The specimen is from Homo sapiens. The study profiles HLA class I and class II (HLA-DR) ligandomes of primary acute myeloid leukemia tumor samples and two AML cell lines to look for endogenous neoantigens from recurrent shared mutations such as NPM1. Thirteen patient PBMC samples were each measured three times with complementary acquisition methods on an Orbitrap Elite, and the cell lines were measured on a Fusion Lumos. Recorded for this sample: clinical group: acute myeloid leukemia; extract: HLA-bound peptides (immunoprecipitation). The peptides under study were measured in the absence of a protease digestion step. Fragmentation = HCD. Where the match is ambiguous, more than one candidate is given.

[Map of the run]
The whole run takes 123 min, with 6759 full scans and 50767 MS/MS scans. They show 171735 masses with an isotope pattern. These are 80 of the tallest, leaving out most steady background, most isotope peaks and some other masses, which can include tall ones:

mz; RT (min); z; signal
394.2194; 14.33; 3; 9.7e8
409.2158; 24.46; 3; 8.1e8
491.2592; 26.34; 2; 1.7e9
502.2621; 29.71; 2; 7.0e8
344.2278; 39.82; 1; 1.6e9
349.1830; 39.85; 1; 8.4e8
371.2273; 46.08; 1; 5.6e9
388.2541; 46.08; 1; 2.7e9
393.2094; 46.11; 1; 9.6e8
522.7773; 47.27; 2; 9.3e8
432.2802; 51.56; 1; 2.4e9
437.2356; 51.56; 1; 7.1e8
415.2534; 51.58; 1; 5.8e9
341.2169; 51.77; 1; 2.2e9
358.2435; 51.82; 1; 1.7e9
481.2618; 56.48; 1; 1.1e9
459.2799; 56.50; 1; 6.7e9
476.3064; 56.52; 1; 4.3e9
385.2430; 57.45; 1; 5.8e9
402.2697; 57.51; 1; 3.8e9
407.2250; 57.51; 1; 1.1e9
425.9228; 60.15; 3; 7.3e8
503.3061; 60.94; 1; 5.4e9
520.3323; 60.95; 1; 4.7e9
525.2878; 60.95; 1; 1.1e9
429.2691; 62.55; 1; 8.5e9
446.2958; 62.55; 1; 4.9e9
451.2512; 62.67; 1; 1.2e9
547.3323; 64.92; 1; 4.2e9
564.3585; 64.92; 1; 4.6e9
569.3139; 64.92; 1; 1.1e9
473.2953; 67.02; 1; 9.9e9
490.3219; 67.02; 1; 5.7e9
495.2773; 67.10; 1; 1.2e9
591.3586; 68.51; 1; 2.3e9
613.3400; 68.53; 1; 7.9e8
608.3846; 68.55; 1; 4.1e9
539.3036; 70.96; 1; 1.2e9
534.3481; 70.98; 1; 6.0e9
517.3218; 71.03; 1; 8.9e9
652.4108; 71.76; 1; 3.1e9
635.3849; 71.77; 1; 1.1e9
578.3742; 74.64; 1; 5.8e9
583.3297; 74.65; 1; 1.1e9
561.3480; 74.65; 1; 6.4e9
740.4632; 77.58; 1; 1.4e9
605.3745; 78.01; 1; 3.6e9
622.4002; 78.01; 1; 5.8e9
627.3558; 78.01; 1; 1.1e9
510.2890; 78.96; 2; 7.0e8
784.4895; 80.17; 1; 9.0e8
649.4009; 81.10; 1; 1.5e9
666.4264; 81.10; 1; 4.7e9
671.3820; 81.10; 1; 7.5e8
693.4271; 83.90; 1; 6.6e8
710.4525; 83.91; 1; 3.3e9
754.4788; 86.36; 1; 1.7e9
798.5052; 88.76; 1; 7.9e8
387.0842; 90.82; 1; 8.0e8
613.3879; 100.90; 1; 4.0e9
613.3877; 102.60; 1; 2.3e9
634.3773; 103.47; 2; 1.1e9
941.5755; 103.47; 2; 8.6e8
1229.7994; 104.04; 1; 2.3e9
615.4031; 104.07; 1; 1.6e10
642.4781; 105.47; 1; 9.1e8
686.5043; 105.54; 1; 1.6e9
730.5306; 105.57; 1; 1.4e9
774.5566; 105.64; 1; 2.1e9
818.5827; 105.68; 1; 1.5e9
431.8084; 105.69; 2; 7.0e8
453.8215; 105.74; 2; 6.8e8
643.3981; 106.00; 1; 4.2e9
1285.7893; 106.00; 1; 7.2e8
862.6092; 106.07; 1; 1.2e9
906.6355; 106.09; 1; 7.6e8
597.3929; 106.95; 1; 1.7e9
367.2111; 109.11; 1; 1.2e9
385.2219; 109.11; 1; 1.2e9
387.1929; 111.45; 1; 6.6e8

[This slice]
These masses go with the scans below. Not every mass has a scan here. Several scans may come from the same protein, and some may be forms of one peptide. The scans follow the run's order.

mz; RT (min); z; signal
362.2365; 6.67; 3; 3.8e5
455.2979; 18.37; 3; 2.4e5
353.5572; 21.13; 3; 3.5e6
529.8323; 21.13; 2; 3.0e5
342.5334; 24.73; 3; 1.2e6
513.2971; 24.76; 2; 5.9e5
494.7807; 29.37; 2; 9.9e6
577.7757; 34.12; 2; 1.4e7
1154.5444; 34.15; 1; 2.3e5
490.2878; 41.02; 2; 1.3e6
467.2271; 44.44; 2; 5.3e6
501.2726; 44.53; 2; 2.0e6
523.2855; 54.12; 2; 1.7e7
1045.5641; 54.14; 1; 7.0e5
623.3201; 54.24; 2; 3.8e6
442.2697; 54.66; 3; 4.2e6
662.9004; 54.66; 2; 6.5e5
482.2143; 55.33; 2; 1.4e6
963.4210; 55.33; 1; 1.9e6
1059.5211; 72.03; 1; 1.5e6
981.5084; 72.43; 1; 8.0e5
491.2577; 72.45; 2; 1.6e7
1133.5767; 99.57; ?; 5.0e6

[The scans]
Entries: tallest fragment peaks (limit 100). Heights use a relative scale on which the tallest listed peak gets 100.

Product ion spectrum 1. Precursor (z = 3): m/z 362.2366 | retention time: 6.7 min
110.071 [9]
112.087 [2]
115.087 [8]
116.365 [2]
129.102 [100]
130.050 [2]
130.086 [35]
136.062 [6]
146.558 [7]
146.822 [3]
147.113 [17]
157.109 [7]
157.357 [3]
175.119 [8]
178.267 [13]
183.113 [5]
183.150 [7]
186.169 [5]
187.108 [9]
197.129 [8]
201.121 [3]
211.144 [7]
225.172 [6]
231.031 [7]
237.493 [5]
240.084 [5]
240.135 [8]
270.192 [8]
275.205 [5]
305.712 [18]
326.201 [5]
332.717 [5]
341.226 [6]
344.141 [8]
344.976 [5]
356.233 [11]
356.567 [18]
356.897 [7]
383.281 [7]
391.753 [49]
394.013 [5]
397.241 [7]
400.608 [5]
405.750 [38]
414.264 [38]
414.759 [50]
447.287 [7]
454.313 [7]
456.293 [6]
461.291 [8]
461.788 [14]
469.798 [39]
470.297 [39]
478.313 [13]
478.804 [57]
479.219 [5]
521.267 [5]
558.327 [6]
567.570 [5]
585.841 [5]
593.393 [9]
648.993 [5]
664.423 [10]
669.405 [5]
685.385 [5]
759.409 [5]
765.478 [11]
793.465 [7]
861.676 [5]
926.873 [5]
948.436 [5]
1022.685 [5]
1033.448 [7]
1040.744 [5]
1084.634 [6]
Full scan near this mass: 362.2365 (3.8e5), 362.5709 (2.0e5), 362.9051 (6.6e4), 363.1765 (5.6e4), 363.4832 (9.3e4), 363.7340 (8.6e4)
Interpreted peaks: 147.113 (y1 +K) | 275.205 (y2 +K) | 270.192 (b2 +RL) | 383.281 (b3 +L) | 454.313 (b4 +A) | 305.712 (b5^2 +R) | 341.226 (b6^2 +A) | 405.750 (b7^2 +E) | 469.798 (b8^2 +K) | 129.102 (y1-H2O) | 130.086 (y1-NH3) | 456.293 (y8-NH3^2) | 593.393 (b5-NH3) | 664.423 (b6-NH3) | 332.717 (b6-NH3^2) | 793.465 (b7-NH3) | 397.241 (b7-NH3^2) | 461.291 (b8-NH3^2) | 356.233 (precursor-H2O^3) | 112.087 (immonium R-NH3) | 470.297 (b8^2+i)
Hits:
1. RLLARAEKK: very strong
From: Large ribosomal subunit protein eL8 (RPL7A, P62424)

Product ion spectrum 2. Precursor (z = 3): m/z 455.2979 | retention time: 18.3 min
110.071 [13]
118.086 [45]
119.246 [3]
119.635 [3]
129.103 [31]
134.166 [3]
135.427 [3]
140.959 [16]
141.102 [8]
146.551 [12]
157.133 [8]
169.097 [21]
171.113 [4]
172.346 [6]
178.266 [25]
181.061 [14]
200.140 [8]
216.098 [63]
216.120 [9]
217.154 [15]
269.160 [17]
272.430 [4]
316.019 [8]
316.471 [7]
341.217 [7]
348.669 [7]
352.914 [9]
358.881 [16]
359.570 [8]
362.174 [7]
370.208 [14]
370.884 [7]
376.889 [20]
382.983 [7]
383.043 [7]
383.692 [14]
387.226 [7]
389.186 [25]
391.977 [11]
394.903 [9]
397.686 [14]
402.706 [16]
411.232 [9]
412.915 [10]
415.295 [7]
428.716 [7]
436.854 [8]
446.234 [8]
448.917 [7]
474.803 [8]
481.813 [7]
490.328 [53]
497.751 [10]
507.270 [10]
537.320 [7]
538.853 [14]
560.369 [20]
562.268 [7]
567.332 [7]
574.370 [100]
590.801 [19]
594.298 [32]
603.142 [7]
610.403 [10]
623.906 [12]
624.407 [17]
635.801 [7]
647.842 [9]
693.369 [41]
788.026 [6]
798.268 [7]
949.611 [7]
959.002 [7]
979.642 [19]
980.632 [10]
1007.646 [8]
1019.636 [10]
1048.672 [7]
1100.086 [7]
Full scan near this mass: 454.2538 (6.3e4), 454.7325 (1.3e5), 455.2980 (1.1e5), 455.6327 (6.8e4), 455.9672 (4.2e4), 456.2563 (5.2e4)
Interpreted peaks: 118.086 (y1 +V) | 217.154 (y2 +V) | 200.140 (b2 +KA) | 979.642 (b10) | 490.328 (b10^2) | 538.853 (b11^2 +P) | 574.370 (b12^2 +A) | 623.906 (b13^2 +V) | 1019.636 (y11-NH3) | 481.813 (b10-NH3^2) | 624.407 (b13^2+i)
Hits:
1. KAKGKKVAPAPAVV: strong
2. KAKKGKVAPAPAVV: very weak
Two adjacent residues could be the other way round.
From: Large ribosomal subunit protein eL8 (RPL7A, P62424)

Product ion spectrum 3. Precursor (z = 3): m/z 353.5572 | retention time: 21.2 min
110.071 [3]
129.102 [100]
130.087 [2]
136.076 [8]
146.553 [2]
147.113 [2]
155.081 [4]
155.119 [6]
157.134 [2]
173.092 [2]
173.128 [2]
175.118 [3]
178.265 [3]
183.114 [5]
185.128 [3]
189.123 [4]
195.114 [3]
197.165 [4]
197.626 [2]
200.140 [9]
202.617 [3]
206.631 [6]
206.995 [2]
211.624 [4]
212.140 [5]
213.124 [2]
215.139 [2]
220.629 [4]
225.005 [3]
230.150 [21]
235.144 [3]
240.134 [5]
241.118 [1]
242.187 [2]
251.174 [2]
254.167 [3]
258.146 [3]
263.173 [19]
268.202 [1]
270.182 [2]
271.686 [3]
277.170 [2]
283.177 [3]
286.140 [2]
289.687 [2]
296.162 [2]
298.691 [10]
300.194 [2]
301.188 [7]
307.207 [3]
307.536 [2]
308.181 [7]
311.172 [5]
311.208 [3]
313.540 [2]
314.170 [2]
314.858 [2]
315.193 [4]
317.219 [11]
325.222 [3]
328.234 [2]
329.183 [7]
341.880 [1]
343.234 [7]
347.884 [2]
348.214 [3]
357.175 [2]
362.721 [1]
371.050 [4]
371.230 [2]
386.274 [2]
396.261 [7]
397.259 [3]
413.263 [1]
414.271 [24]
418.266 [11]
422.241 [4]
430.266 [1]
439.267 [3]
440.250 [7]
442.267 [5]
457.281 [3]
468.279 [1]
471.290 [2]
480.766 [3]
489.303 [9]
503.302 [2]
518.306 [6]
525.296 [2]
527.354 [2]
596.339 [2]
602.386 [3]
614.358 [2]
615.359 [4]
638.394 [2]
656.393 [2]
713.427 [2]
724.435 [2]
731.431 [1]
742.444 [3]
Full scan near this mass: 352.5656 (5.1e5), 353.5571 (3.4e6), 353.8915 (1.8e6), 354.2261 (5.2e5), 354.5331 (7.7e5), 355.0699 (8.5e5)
Interpreted peaks: 189.123 (y2 +LG) | 317.219 (y3 +K) | 418.266 (y4 +T) | 489.303 (y5 +A) | 602.386 (y6 +L) | 731.431 (y7 +E) | 430.266 (y8^2 +K) | 200.140 (b2 +KA) | 328.234 (b3 +K) | 457.281 (b4 +E) | 742.444 (b7 +LAT) | 300.194 (y3-NH3) | 471.290 (y5-H2O) | 713.427 (y7-H2O) | 183.114 (b2-NH3) | 311.208 (b3-NH3) | 439.267 (b4-H2O) | 440.250 (b4-NH3) | 220.629 (b4-NH3^2) | 277.170 (b5-NH3^2) | 724.435 (b7-H2O) | 362.721 (b7-H2O^2) | 347.884 (precursor-NH3^3)
Hits:
1. KAKELATKLG: very strong
From: Large ribosomal subunit protein eL8 (RPL7A, P62424)

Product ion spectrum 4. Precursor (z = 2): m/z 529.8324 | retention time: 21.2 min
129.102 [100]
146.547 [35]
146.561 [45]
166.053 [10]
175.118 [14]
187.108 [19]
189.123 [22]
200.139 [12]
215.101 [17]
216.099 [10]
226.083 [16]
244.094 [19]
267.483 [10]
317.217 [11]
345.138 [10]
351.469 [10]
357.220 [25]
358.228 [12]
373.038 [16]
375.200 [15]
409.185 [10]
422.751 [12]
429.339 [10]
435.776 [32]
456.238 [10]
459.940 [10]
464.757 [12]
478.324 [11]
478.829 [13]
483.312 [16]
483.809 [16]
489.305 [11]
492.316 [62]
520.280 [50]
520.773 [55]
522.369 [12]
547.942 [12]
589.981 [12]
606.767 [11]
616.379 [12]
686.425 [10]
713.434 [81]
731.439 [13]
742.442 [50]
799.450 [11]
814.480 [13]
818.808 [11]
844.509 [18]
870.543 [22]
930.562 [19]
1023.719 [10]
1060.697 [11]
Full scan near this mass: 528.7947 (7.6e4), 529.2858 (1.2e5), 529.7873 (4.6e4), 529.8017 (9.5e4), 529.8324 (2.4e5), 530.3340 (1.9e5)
The same neutral mass as scan 3, in a different charge state and at about the same time. The peaks in common include scan 3's b2, b7, y2, y3, y5 and y7.
Interpreted peaks: 189.123 (y2 +LG) | 317.217 (y3 +K) | 489.305 (y5 +AT) | 731.439 (y7 +EL) | 930.562 (y9 +AK) | 200.139 (b2 +KA) | 742.442 (b7) | 870.543 (b8 +K) | 435.776 (b8^2) | 492.316 (b9^2 +L) | 357.220 (y7-H2O^2) | 483.312 (b9-H2O^2) | 483.809 (b9-NH3^2)
Hits:
1. KAKELATKLG: very strong
From: Large ribosomal subunit protein eL8 (RPL7A, P62424)

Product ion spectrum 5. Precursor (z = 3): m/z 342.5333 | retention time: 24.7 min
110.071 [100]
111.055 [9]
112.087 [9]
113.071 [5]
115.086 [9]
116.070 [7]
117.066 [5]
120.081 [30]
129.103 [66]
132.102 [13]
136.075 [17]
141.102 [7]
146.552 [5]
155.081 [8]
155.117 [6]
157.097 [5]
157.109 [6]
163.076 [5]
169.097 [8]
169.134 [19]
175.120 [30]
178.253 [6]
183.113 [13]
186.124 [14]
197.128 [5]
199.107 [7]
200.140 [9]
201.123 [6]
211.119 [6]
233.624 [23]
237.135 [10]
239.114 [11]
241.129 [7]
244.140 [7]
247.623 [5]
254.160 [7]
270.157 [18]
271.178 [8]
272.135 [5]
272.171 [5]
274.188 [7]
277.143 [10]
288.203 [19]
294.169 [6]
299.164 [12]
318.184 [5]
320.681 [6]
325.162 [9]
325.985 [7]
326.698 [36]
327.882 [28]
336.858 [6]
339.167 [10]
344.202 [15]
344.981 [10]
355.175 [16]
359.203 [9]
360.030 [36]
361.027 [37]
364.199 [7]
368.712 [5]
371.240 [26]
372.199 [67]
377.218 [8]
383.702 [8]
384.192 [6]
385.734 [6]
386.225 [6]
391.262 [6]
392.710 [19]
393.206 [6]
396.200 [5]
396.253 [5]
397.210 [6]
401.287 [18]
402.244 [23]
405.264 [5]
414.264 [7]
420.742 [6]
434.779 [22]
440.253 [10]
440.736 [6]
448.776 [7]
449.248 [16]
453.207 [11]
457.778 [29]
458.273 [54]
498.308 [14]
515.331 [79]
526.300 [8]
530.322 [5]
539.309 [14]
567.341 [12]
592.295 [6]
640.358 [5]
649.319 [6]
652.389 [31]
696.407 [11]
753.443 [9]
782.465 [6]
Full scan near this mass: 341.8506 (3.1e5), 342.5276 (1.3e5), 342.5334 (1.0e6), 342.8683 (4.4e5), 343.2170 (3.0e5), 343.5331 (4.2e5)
Interpreted peaks: 132.102 (y1 +L) | 288.203 (y2 +R) | 401.287 (y3 +L) | 515.331 (y4 +N) | 652.389 (y5 +H) | 326.698 (y5^2) | 753.443 (y6 +T) | 377.218 (y6^2) | 420.742 (y7^2 +S) | 449.248 (y8^2 +G) | 186.124 (b2 +KG) | 271.178 (y2-NH3) | 498.308 (y4-NH3) | 318.184 (y5-NH3^2) | 368.712 (y6-NH3^2) | 440.736 (y8-NH3^2) | 169.097 (b2-NH3) | 247.623 (b5-NH3^2) | 336.858 (precursor-NH3^3) | 110.071 (immonium H) | 112.087 (immonium R-NH3)
Hits:
1. KGSTHNLRL: very strong
From: Netrin receptor UNC5C (UNC5C, O95185)

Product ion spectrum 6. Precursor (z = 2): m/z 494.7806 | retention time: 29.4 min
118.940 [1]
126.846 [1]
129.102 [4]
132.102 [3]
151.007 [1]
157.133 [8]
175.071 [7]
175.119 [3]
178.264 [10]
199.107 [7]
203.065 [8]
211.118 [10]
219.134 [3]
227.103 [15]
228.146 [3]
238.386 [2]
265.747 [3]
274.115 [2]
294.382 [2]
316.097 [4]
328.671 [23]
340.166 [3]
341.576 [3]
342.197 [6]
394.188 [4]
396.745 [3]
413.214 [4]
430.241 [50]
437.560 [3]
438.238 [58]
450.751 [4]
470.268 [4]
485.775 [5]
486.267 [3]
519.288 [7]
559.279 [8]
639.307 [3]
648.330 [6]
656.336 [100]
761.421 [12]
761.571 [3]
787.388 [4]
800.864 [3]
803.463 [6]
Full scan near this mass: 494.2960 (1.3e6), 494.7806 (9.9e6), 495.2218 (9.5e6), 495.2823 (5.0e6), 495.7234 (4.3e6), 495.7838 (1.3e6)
Interpreted peaks: 132.102 (y1 +L) | 219.134 (y2 +S) | 519.288 (y5 +GRS) | 648.330 (y6 +E) | 761.421 (y7 +L) | 228.146 (b2 +AR) | 470.268 (b4 +LE) | 342.197 (b6^2 +GR) | 450.751 (y8-NH3^2) | 211.118 (b2-NH3) | 485.775 (precursor-H2O^2) | 486.267 (precursor-NH3^2)
Hits:
1. ARLEGRSSL: very strong
From: DNA repair protein XRCC2 (XRCC2, O43543)

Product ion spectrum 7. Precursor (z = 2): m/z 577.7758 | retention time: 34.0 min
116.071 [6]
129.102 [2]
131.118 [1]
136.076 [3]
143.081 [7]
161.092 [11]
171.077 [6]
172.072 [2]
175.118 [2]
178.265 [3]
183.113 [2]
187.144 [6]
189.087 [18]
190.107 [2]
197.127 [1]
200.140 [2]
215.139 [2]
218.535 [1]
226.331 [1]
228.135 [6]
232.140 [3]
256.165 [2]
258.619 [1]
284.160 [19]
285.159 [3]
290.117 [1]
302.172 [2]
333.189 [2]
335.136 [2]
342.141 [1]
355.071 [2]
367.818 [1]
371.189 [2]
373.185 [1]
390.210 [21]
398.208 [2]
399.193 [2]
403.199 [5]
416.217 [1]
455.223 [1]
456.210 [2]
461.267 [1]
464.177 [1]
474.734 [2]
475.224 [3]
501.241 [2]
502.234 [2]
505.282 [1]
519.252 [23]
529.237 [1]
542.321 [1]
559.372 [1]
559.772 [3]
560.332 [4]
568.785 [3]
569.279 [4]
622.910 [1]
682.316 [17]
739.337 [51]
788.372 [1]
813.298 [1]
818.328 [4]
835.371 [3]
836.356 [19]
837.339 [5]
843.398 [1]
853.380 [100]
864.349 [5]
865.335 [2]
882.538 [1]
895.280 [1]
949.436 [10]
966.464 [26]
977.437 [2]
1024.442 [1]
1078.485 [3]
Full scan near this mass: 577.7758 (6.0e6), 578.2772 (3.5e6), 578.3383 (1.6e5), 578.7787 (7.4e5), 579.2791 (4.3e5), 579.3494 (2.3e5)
Interpreted peaks: 175.118 (y1 +R) | 232.140 (y2 +G) | 333.189 (y3 +T) | 390.210 (y4 +G) | 519.252 (y5 +E) | 682.316 (y6 +Y) | 739.337 (y7 +G) | 853.380 (y8 +N) | 966.464 (y9 +I) | 189.087 (b2 +ST) | 302.172 (b3 +I) | 416.217 (b4 +N) | 373.185 (y4-NH3) | 501.241 (y5-H2O) | 835.371 (y8-H2O) | 836.356 (y8-NH3) | 949.436 (y9-NH3) | 474.734 (y9-H2O^2) | 475.224 (y9-NH3^2) | 171.077 (b2-H2O) | 284.160 (b3-H2O) | 398.208 (b4-H2O) | 455.223 (b5-H2O) | 456.210 (b5-NH3) | 161.092 (a2) | 172.072 (internal NG) | 187.144 (internal TI-CO) | 197.127 (internal TI-H2O) | 200.140 (internal IN-CO) | 215.139 (internal TI) | 228.135 (internal IN) | 335.136 (internal NGY) | 464.177 (internal NGYE) | 136.076 (immonium Y)
Hits:
1. STINGYEGTGR: very strong
From: RNA cytidine acetyltransferase (NAT10, Q9H0A0)

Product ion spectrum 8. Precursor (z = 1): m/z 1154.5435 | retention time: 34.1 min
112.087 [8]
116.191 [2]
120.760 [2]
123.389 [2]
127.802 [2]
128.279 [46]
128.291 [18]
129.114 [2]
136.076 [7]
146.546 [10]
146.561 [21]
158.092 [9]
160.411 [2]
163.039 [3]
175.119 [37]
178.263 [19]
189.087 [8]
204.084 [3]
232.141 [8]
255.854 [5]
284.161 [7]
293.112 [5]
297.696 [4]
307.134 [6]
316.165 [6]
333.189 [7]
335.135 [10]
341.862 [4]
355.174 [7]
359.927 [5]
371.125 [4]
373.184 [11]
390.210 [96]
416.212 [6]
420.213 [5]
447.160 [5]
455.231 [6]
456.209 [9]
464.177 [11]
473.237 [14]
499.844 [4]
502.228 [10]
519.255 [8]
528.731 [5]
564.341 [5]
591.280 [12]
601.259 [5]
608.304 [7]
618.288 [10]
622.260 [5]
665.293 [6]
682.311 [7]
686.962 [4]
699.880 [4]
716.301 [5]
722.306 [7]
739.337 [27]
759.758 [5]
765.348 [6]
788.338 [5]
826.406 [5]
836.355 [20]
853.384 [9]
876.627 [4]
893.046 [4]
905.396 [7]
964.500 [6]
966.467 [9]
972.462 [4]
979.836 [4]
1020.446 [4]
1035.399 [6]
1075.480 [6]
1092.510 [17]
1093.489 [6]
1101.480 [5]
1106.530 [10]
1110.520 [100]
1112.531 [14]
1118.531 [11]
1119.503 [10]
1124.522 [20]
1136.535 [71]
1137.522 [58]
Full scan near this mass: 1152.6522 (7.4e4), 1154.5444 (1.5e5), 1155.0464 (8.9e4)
Same neutral mass as scan 7, at another charge and at about the same time. Shared peaks include that scan's y2, y3, y4, y5, y6, y7, y8 and y9.
Interpreted peaks: 175.119 (y1 +R) | 232.141 (y2 +G) | 333.189 (y3 +T) | 390.210 (y4 +G) | 519.255 (y5 +E) | 682.311 (y6 +Y) | 739.337 (y7 +G) | 853.384 (y8 +N) | 966.467 (y9 +I) | 189.087 (b2 +ST) | 416.212 (b4 +IN) | 473.237 (b5 +G) | 765.348 (b7 +YE) | 502.228 (y5-NH3) | 665.293 (y6-NH3) | 722.306 (y7-NH3) | 836.355 (y8-NH3) | 455.231 (b5-H2O) | 456.209 (b5-NH3) | 618.288 (b6-H2O) | 905.396 (b9-H2O) | 1136.535 (precursor-H2O) | 1137.522 (precursor-NH3) | 293.112 (internal YE) | 335.135 (internal NGY) | 464.177 (internal NGYE) | 112.087 (immonium R-NH3) | 129.114 (immonium R) | 136.076 (immonium Y)
Hits:
1. STINGYEGTGR: very strong
From: RNA cytidine acetyltransferase (NAT10, Q9H0A0)

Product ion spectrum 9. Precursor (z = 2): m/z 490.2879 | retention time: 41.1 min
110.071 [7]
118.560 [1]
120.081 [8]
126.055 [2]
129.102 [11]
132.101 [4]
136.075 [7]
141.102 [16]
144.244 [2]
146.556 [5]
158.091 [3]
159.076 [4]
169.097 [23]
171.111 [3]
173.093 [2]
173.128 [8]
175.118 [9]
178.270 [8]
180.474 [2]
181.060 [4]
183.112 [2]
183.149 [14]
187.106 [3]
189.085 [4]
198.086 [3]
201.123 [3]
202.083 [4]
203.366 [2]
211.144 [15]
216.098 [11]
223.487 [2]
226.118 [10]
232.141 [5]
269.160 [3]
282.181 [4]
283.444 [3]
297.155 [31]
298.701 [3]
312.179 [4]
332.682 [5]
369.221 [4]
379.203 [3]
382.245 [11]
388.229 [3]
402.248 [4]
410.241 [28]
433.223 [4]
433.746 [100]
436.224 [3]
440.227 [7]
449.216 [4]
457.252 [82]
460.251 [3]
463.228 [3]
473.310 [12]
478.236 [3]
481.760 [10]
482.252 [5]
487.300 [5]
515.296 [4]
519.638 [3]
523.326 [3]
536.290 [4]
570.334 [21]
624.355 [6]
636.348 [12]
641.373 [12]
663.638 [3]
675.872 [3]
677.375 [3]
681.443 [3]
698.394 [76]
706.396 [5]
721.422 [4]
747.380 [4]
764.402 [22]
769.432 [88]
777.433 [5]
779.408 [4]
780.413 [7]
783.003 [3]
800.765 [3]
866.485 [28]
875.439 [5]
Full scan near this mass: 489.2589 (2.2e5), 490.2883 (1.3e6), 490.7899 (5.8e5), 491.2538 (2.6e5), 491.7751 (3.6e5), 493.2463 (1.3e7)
Interpreted peaks: 175.118 (y1 +R) | 232.141 (y2 +G) | 457.252 (y4 +PQ) | 570.334 (y5 +I) | 641.373 (y6 +A) | 698.394 (y7 +G) | 769.432 (y8 +A) | 866.485 (y9 +P) | 433.746 (y9^2) | 211.144 (b2 +IP) | 282.181 (b3 +A) | 410.241 (b5 +GA) | 523.326 (b6 +I) | 158.091 (y1-NH3) | 440.227 (y4-NH3) | 183.149 (a2) | 382.245 (a5) | 141.102 (internal PA-CO) | 169.097 (internal PA) | 226.118 (internal PQ) | 297.155 (internal PAGA)
Hits:
1. IPAGAIPQGR: very strong
From: Netrin receptor UNC5C (UNC5C, O95185)

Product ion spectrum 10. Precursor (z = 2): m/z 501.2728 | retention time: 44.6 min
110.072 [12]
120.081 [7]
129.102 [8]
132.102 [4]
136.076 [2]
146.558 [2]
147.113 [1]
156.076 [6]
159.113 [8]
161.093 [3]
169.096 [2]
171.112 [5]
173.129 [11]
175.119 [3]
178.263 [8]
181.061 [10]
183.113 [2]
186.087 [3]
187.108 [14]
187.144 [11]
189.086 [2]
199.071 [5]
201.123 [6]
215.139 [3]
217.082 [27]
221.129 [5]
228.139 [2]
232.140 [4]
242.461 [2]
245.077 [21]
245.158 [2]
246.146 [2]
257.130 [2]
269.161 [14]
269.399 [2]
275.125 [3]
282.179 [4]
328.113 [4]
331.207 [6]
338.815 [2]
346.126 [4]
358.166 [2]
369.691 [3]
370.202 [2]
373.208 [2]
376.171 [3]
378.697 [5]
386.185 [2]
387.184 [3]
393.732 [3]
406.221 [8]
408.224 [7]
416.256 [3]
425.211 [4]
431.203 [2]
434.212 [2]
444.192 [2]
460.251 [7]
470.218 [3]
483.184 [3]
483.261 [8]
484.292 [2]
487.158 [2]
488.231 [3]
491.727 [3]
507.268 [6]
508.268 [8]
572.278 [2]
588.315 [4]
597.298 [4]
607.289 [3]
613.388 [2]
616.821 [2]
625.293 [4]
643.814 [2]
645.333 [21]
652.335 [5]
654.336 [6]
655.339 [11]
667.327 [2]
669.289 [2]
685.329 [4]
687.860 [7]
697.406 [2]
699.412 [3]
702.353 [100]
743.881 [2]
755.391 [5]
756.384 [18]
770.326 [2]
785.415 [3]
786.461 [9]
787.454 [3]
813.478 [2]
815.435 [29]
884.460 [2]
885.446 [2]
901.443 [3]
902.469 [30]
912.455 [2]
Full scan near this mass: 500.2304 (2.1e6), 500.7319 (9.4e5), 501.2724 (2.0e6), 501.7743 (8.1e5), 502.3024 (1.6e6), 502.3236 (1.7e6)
Interpreted peaks: 175.119 (y1 +R) | 232.140 (y2 +G) | 331.207 (y3 +V) | 460.251 (y4 +E) | 588.315 (y5 +Q) | 645.333 (y6 +G) | 702.353 (y7 +G) | 815.435 (y8 +I) | 408.224 (y8^2) | 902.469 (y9 +S) | 187.108 (b2 +VS) | 685.329 (y7-NH3) | 884.460 (y9-H2O) | 885.446 (y9-NH3) | 169.096 (b2-H2O) | 282.179 (b3-H2O) | 159.113 (a2)
Hits:
1. VSIGGQEVGR: very strong
From: Peptidyl-prolyl cis-trans isomerase H (PPIH, O43447)
Likely interfering peptide: DETFTHHL, charge 2, m/z 500.23; its peaks: 132.102 (y1) | 245.077 (b2) | 269.161 (y2) | 346.126 (b3) | 406.221 (y3) | 507.268 (y4) | 654.336 (y5)

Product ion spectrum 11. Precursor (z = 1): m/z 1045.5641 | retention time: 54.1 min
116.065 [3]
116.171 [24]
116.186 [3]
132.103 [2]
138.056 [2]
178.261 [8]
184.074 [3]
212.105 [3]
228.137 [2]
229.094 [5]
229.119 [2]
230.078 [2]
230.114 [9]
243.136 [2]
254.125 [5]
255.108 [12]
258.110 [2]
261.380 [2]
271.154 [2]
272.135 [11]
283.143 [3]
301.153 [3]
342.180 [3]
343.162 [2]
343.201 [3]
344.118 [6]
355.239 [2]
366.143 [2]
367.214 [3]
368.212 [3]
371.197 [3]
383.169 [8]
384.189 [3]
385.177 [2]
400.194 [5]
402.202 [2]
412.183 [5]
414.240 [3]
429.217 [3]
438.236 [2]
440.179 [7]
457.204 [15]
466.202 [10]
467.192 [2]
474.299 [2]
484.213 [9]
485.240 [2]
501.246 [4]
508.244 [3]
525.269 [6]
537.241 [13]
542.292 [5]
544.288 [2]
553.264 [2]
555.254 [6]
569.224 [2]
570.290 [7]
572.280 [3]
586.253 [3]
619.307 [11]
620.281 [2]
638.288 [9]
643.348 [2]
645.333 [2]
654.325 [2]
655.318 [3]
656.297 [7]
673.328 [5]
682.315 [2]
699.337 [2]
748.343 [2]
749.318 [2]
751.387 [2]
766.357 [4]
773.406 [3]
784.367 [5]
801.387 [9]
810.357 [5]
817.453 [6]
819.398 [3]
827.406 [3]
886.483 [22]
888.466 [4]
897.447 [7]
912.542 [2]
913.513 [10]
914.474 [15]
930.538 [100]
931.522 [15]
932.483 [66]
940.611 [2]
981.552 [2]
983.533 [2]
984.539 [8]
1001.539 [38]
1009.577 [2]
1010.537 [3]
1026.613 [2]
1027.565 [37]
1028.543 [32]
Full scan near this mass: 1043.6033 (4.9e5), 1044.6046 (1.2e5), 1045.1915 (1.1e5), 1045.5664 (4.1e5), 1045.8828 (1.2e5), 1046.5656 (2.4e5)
Interpreted peaks: 132.103 (y1 +L) | 474.299 (y4 +TQL) | 930.538 (y8) | 272.135 (b2 +DR) | 400.194 (b3 +Q) | 501.246 (b4 +T) | 572.280 (b5 +A) | 673.328 (b6 +T) | 801.387 (b7 +Q) | 914.474 (b8 +L) | 912.542 (y8-H2O) | 913.513 (y8-NH3) | 484.213 (b4-NH3) | 555.254 (b5-NH3) | 655.318 (b6-H2O) | 656.297 (b6-NH3) | 784.367 (b7-NH3) | 897.447 (b8-NH3) | 544.288 (a5) | 645.333 (a6) | 1027.565 (precursor-H2O) | 1028.543 (precursor-NH3) | 283.143 (internal QTA-H2O) | 301.153 (internal QTA) | 343.201 (internal TQL) | 402.202 (internal QTAT)
Hits:
1. DRQTATQLL: very strong
From: Large ribosomal subunit protein eL8 (RPL7A, P62424)

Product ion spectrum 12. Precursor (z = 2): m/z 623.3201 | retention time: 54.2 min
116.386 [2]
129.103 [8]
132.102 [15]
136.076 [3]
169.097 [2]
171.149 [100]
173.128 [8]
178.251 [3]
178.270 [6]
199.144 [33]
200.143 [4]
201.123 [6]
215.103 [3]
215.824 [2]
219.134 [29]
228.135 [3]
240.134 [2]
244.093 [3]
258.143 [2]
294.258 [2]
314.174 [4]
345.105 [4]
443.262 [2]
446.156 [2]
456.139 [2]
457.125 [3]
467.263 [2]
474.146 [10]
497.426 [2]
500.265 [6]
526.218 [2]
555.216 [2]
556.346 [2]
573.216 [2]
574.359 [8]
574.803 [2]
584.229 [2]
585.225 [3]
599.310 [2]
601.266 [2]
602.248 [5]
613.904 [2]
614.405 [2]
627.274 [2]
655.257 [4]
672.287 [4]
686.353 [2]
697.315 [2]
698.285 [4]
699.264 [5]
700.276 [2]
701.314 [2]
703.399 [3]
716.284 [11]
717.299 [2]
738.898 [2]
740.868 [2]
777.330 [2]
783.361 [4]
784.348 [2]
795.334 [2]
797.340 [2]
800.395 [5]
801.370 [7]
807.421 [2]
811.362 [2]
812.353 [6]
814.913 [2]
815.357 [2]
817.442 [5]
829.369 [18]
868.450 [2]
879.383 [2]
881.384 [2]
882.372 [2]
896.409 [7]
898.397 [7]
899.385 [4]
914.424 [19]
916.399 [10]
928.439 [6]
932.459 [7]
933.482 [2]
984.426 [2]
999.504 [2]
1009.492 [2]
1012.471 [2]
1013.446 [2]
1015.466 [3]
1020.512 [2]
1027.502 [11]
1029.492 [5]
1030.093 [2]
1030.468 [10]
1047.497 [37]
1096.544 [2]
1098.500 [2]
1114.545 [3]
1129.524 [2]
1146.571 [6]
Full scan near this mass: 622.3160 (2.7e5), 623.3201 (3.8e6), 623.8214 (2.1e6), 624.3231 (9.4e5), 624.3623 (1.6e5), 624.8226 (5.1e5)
Interpreted peaks: 132.102 (y1 +L) | 219.134 (y2 +S) | 574.359 (y5 +KNL) | 703.399 (y6 +E) | 817.442 (y7 +N) | 932.459 (y8 +D) | 1047.497 (y9 +D) | 1146.571 (y10 +V) | 199.144 (b2 +VV) | 314.174 (b3 +D) | 672.287 (b6 +DNE) | 914.424 (b8 +KN) | 1027.502 (b9 +L) | 1114.545 (b10 +S) | 201.123 (y2-H2O) | 556.346 (y5-H2O) | 1029.492 (y9-H2O) | 1030.468 (y9-NH3) | 1129.524 (y10-NH3) | 526.218 (b5-NH3) | 655.257 (b6-NH3) | 783.361 (b7-NH3) | 896.409 (b8-H2O) | 1009.492 (b9-H2O) | 1096.544 (b10-H2O) | 171.149 (a2) | 215.103 (internal VD) | 228.135 (internal NL) | 240.134 (internal EK-H2O) | 244.093 (internal NE) | 258.143 (internal EK) | 345.105 (internal DDN) | 443.262 (internal KNLS) | 474.146 (internal DDNE)
Hits:
1. VVDDNEKNLSL: very strong
From: Nuclear receptor-interacting protein 3 (NRIP3, Q9NQ35)

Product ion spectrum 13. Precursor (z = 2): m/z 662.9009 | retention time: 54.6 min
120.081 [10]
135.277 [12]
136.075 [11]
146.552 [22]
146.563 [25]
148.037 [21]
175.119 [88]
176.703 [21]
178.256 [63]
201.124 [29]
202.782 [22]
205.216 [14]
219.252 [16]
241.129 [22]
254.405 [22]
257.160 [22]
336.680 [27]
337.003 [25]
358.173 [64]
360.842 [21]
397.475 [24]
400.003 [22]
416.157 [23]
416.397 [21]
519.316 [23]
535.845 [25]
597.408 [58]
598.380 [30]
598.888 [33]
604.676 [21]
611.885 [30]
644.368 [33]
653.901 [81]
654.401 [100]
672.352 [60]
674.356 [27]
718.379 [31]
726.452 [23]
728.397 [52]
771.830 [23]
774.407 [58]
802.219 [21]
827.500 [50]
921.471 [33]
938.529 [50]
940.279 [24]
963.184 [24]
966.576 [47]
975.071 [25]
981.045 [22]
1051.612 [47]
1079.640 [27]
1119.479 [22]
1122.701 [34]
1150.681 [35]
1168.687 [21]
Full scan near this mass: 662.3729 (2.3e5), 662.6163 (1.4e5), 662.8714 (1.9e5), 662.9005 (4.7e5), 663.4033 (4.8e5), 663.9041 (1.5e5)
Interpreted peaks: 175.119 (y1 +R) | 597.408 (y5) | 726.452 (y6 +E) | 827.500 (y7 +T) | 598.380 (y10^2 +VIR) | 728.397 (b6) | 938.529 (b8 +PI) | 1051.612 (b9 +I) | 1150.681 (b10 +V) | 257.160 (y2-NH3) | 966.576 (y8-NH3) | 201.124 (a2) | 653.901 (precursor-H2O^2) | 654.401 (precursor-H2O^2+i)
Hits:
1. EVIRTEPIIVR: very strong
From: Protein mono-ADP-ribosyltransferase PARP8 (PARP8, Q8N3A8)

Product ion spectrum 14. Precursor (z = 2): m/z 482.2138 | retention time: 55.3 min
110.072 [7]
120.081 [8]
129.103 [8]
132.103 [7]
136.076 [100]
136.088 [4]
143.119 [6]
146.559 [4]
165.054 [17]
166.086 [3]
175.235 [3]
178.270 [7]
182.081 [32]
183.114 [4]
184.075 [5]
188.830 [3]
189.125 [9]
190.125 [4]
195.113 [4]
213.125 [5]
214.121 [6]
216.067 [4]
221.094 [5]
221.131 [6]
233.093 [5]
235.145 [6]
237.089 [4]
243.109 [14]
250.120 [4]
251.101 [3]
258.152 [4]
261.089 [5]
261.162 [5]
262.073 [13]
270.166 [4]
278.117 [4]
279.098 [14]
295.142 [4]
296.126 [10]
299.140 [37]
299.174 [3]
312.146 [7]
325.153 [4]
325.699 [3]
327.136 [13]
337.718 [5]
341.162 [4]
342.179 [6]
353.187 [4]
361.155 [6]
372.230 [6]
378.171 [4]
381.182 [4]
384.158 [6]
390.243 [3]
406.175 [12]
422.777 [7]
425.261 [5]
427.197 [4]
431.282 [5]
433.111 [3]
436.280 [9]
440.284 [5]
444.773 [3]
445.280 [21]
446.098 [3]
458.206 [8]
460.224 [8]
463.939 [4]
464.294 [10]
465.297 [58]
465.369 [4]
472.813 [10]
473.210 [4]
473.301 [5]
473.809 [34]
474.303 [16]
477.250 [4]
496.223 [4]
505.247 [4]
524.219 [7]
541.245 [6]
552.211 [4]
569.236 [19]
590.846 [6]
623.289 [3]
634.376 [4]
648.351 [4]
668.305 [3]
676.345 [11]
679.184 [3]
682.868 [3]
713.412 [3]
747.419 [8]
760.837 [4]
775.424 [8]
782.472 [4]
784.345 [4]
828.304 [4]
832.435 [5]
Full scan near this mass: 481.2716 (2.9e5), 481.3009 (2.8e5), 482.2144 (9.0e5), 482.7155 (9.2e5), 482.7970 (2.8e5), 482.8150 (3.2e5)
Interpreted peaks: 182.081 (y1 +Y) | 296.126 (y2 +N) | 327.136 (b2 +YY) | 384.158 (b3 +G) | 569.236 (b5 +GQ) | 668.305 (b6 +V) | 278.117 (y2-H2O) | 279.098 (y2-NH3) | 378.171 (y3-NH3) | 552.211 (b5-NH3) | 299.140 (a2) | 541.245 (a5) | 473.210 (precursor-H2O^2) | 243.109 (internal GGQ) | 342.179 (internal QVN) | 406.175 (internal YGGQ) | 136.076 (immonium Y)
Hits:
1. YYGGQVNY: strong
From: Protein mono-ADP-ribosyltransferase PARP8 (PARP8, Q8N3A8)

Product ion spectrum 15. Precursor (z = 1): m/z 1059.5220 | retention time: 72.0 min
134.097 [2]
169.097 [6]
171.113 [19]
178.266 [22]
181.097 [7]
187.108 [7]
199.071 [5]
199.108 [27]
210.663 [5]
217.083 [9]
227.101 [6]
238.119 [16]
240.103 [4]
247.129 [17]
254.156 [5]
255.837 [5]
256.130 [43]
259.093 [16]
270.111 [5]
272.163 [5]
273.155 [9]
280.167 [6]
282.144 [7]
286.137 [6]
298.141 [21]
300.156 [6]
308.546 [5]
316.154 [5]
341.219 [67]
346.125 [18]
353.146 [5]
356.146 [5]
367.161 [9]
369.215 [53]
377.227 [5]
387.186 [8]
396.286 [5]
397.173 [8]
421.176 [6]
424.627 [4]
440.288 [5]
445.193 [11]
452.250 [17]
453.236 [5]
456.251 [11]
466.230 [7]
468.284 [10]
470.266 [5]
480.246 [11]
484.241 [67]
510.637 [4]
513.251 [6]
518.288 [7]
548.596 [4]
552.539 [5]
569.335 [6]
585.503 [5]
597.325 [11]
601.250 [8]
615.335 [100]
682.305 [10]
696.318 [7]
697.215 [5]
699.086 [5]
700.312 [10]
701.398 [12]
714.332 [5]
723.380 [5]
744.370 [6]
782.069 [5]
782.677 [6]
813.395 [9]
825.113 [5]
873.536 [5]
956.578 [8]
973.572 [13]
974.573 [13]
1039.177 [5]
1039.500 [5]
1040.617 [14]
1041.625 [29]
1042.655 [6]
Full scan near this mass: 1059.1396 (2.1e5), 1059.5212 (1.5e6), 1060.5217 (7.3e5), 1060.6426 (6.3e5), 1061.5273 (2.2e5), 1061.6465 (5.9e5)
Interpreted peaks: 247.129 (y2 +DL) | 518.288 (y5 +TGI) | 615.335 (y6 +P) | 744.370 (y7 +E) | 187.108 (b2 +VS) | 316.154 (b3 +E) | 445.193 (b4 +E) | 700.312 (b7 +PTG) | 813.395 (b8 +I) | 597.325 (y6-H2O) | 682.305 (b7-H2O)
Hits:
1. VSEEPTGIDL: strong
From: Netrin receptor UNC5C (UNC5C, O95185)

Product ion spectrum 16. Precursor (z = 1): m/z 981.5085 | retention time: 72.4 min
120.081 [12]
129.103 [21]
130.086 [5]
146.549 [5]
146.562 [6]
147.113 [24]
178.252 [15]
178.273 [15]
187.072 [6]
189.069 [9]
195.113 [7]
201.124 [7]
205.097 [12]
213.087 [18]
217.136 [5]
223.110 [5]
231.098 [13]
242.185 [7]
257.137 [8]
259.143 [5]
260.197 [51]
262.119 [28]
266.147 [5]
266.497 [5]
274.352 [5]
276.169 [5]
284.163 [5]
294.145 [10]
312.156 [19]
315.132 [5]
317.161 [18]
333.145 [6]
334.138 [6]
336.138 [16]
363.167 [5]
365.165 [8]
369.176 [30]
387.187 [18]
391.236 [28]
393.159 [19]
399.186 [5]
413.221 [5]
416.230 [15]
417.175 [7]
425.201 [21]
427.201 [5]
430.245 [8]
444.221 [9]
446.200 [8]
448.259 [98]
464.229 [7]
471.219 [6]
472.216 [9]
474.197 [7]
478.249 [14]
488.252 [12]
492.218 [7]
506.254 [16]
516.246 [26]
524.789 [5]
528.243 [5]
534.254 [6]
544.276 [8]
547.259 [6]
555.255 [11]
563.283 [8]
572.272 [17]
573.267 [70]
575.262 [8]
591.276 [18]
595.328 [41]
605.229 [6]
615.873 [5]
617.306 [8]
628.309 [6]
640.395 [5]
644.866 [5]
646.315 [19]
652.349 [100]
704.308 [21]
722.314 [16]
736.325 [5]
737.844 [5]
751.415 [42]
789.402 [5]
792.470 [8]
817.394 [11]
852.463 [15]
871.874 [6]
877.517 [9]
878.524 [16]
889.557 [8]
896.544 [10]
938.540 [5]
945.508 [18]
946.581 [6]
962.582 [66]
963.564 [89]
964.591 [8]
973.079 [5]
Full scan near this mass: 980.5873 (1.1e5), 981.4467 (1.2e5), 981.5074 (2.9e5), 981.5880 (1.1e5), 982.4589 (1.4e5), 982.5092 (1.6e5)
Interpreted peaks: 147.113 (y1 +K) | 260.197 (y2 +L) | 391.236 (y3 +M) | 448.259 (y4 +G) | 595.328 (y5 +F) | 652.349 (y6 +G) | 751.415 (y7 +V) | 852.463 (y8 +T) | 231.098 (b2 +ET) | 387.187 (b4 +VG) | 534.254 (b5 +F) | 591.276 (b6 +G) | 722.314 (b7 +M) | 129.103 (y1-H2O) | 242.185 (y2-H2O) | 430.245 (y4-H2O) | 369.176 (b4-H2O) | 516.246 (b5-H2O) | 573.267 (b6-H2O) | 704.308 (b7-H2O) | 817.394 (b8-H2O) | 563.283 (a6) | 189.069 (internal GM) | 201.124 (internal TV) | 205.097 (internal GF) | 262.119 (internal GFG) | 336.138 (internal FGM) | 393.159 (internal GFGM) | 120.081 (immonium F)
Hits:
1. ETVGFGMLK: very strong
From: Ragulator complex protein LAMTOR2 (LAMTOR2, Q9Y2Q5)

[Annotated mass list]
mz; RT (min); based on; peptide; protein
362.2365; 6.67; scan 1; RLLARAEKK; RPL7A
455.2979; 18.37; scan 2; KAKGKKVAPAPAVV; RPL7A
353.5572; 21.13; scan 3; KAKELATKLG; RPL7A
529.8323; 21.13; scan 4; KAKELATKLG; RPL7A
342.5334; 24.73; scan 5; KGSTHNLRL; UNC5C
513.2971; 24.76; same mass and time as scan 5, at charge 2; KGSTHNLRL; UNC5C
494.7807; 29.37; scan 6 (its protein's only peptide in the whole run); ARLEGRSSL; XRCC2 (rests on one peptide)
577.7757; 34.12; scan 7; STINGYEGTGR; NAT10
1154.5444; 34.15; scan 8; STINGYEGTGR; NAT10
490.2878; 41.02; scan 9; IPAGAIPQGR; UNC5C
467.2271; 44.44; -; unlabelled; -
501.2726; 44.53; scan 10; VSIGGQEVGR; PPIH
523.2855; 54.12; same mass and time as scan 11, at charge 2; DRQTATQLL; RPL7A
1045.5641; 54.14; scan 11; DRQTATQLL; RPL7A
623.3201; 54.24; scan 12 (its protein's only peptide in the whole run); VVDDNEKNLSL; NRIP3 (rests on one peptide)
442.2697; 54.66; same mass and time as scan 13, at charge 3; EVIRTEPIIVR; PARP8
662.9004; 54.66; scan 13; EVIRTEPIIVR; PARP8
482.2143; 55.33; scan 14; YYGGQVNY; PARP8
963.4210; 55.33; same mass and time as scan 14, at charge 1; YYGGQVNY; PARP8
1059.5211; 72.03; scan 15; VSEEPTGIDL; UNC5C
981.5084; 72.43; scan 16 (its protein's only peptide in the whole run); ETVGFGMLK; LAMTOR2 (rests on one peptide)
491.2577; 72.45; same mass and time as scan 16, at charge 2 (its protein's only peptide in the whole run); ETVGFGMLK; LAMTOR2 (rests on one peptide)
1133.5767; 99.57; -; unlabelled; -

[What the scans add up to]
- Scans 1, 2, 3, 4 and 11: 4 peptides of Large ribosomal subunit protein eL8 (RPL7A, P62424). These scans cover residues 6-19, 88-96, 113-121 and 257-266 of its 266 residues.
- Scans 5, 9 and 15: 3 peptides of Netrin receptor UNC5C (UNC5C, O95185). These scans cover residues 554-563, 735-743 and 815-824 of its 931 residues.
- Scans 13 and 14: 2 peptides of Protein mono-ADP-ribosyltransferase PARP8 (PARP8, Q8N3A8). These scans cover residues 137-144 and 201-211 of its 854 residues.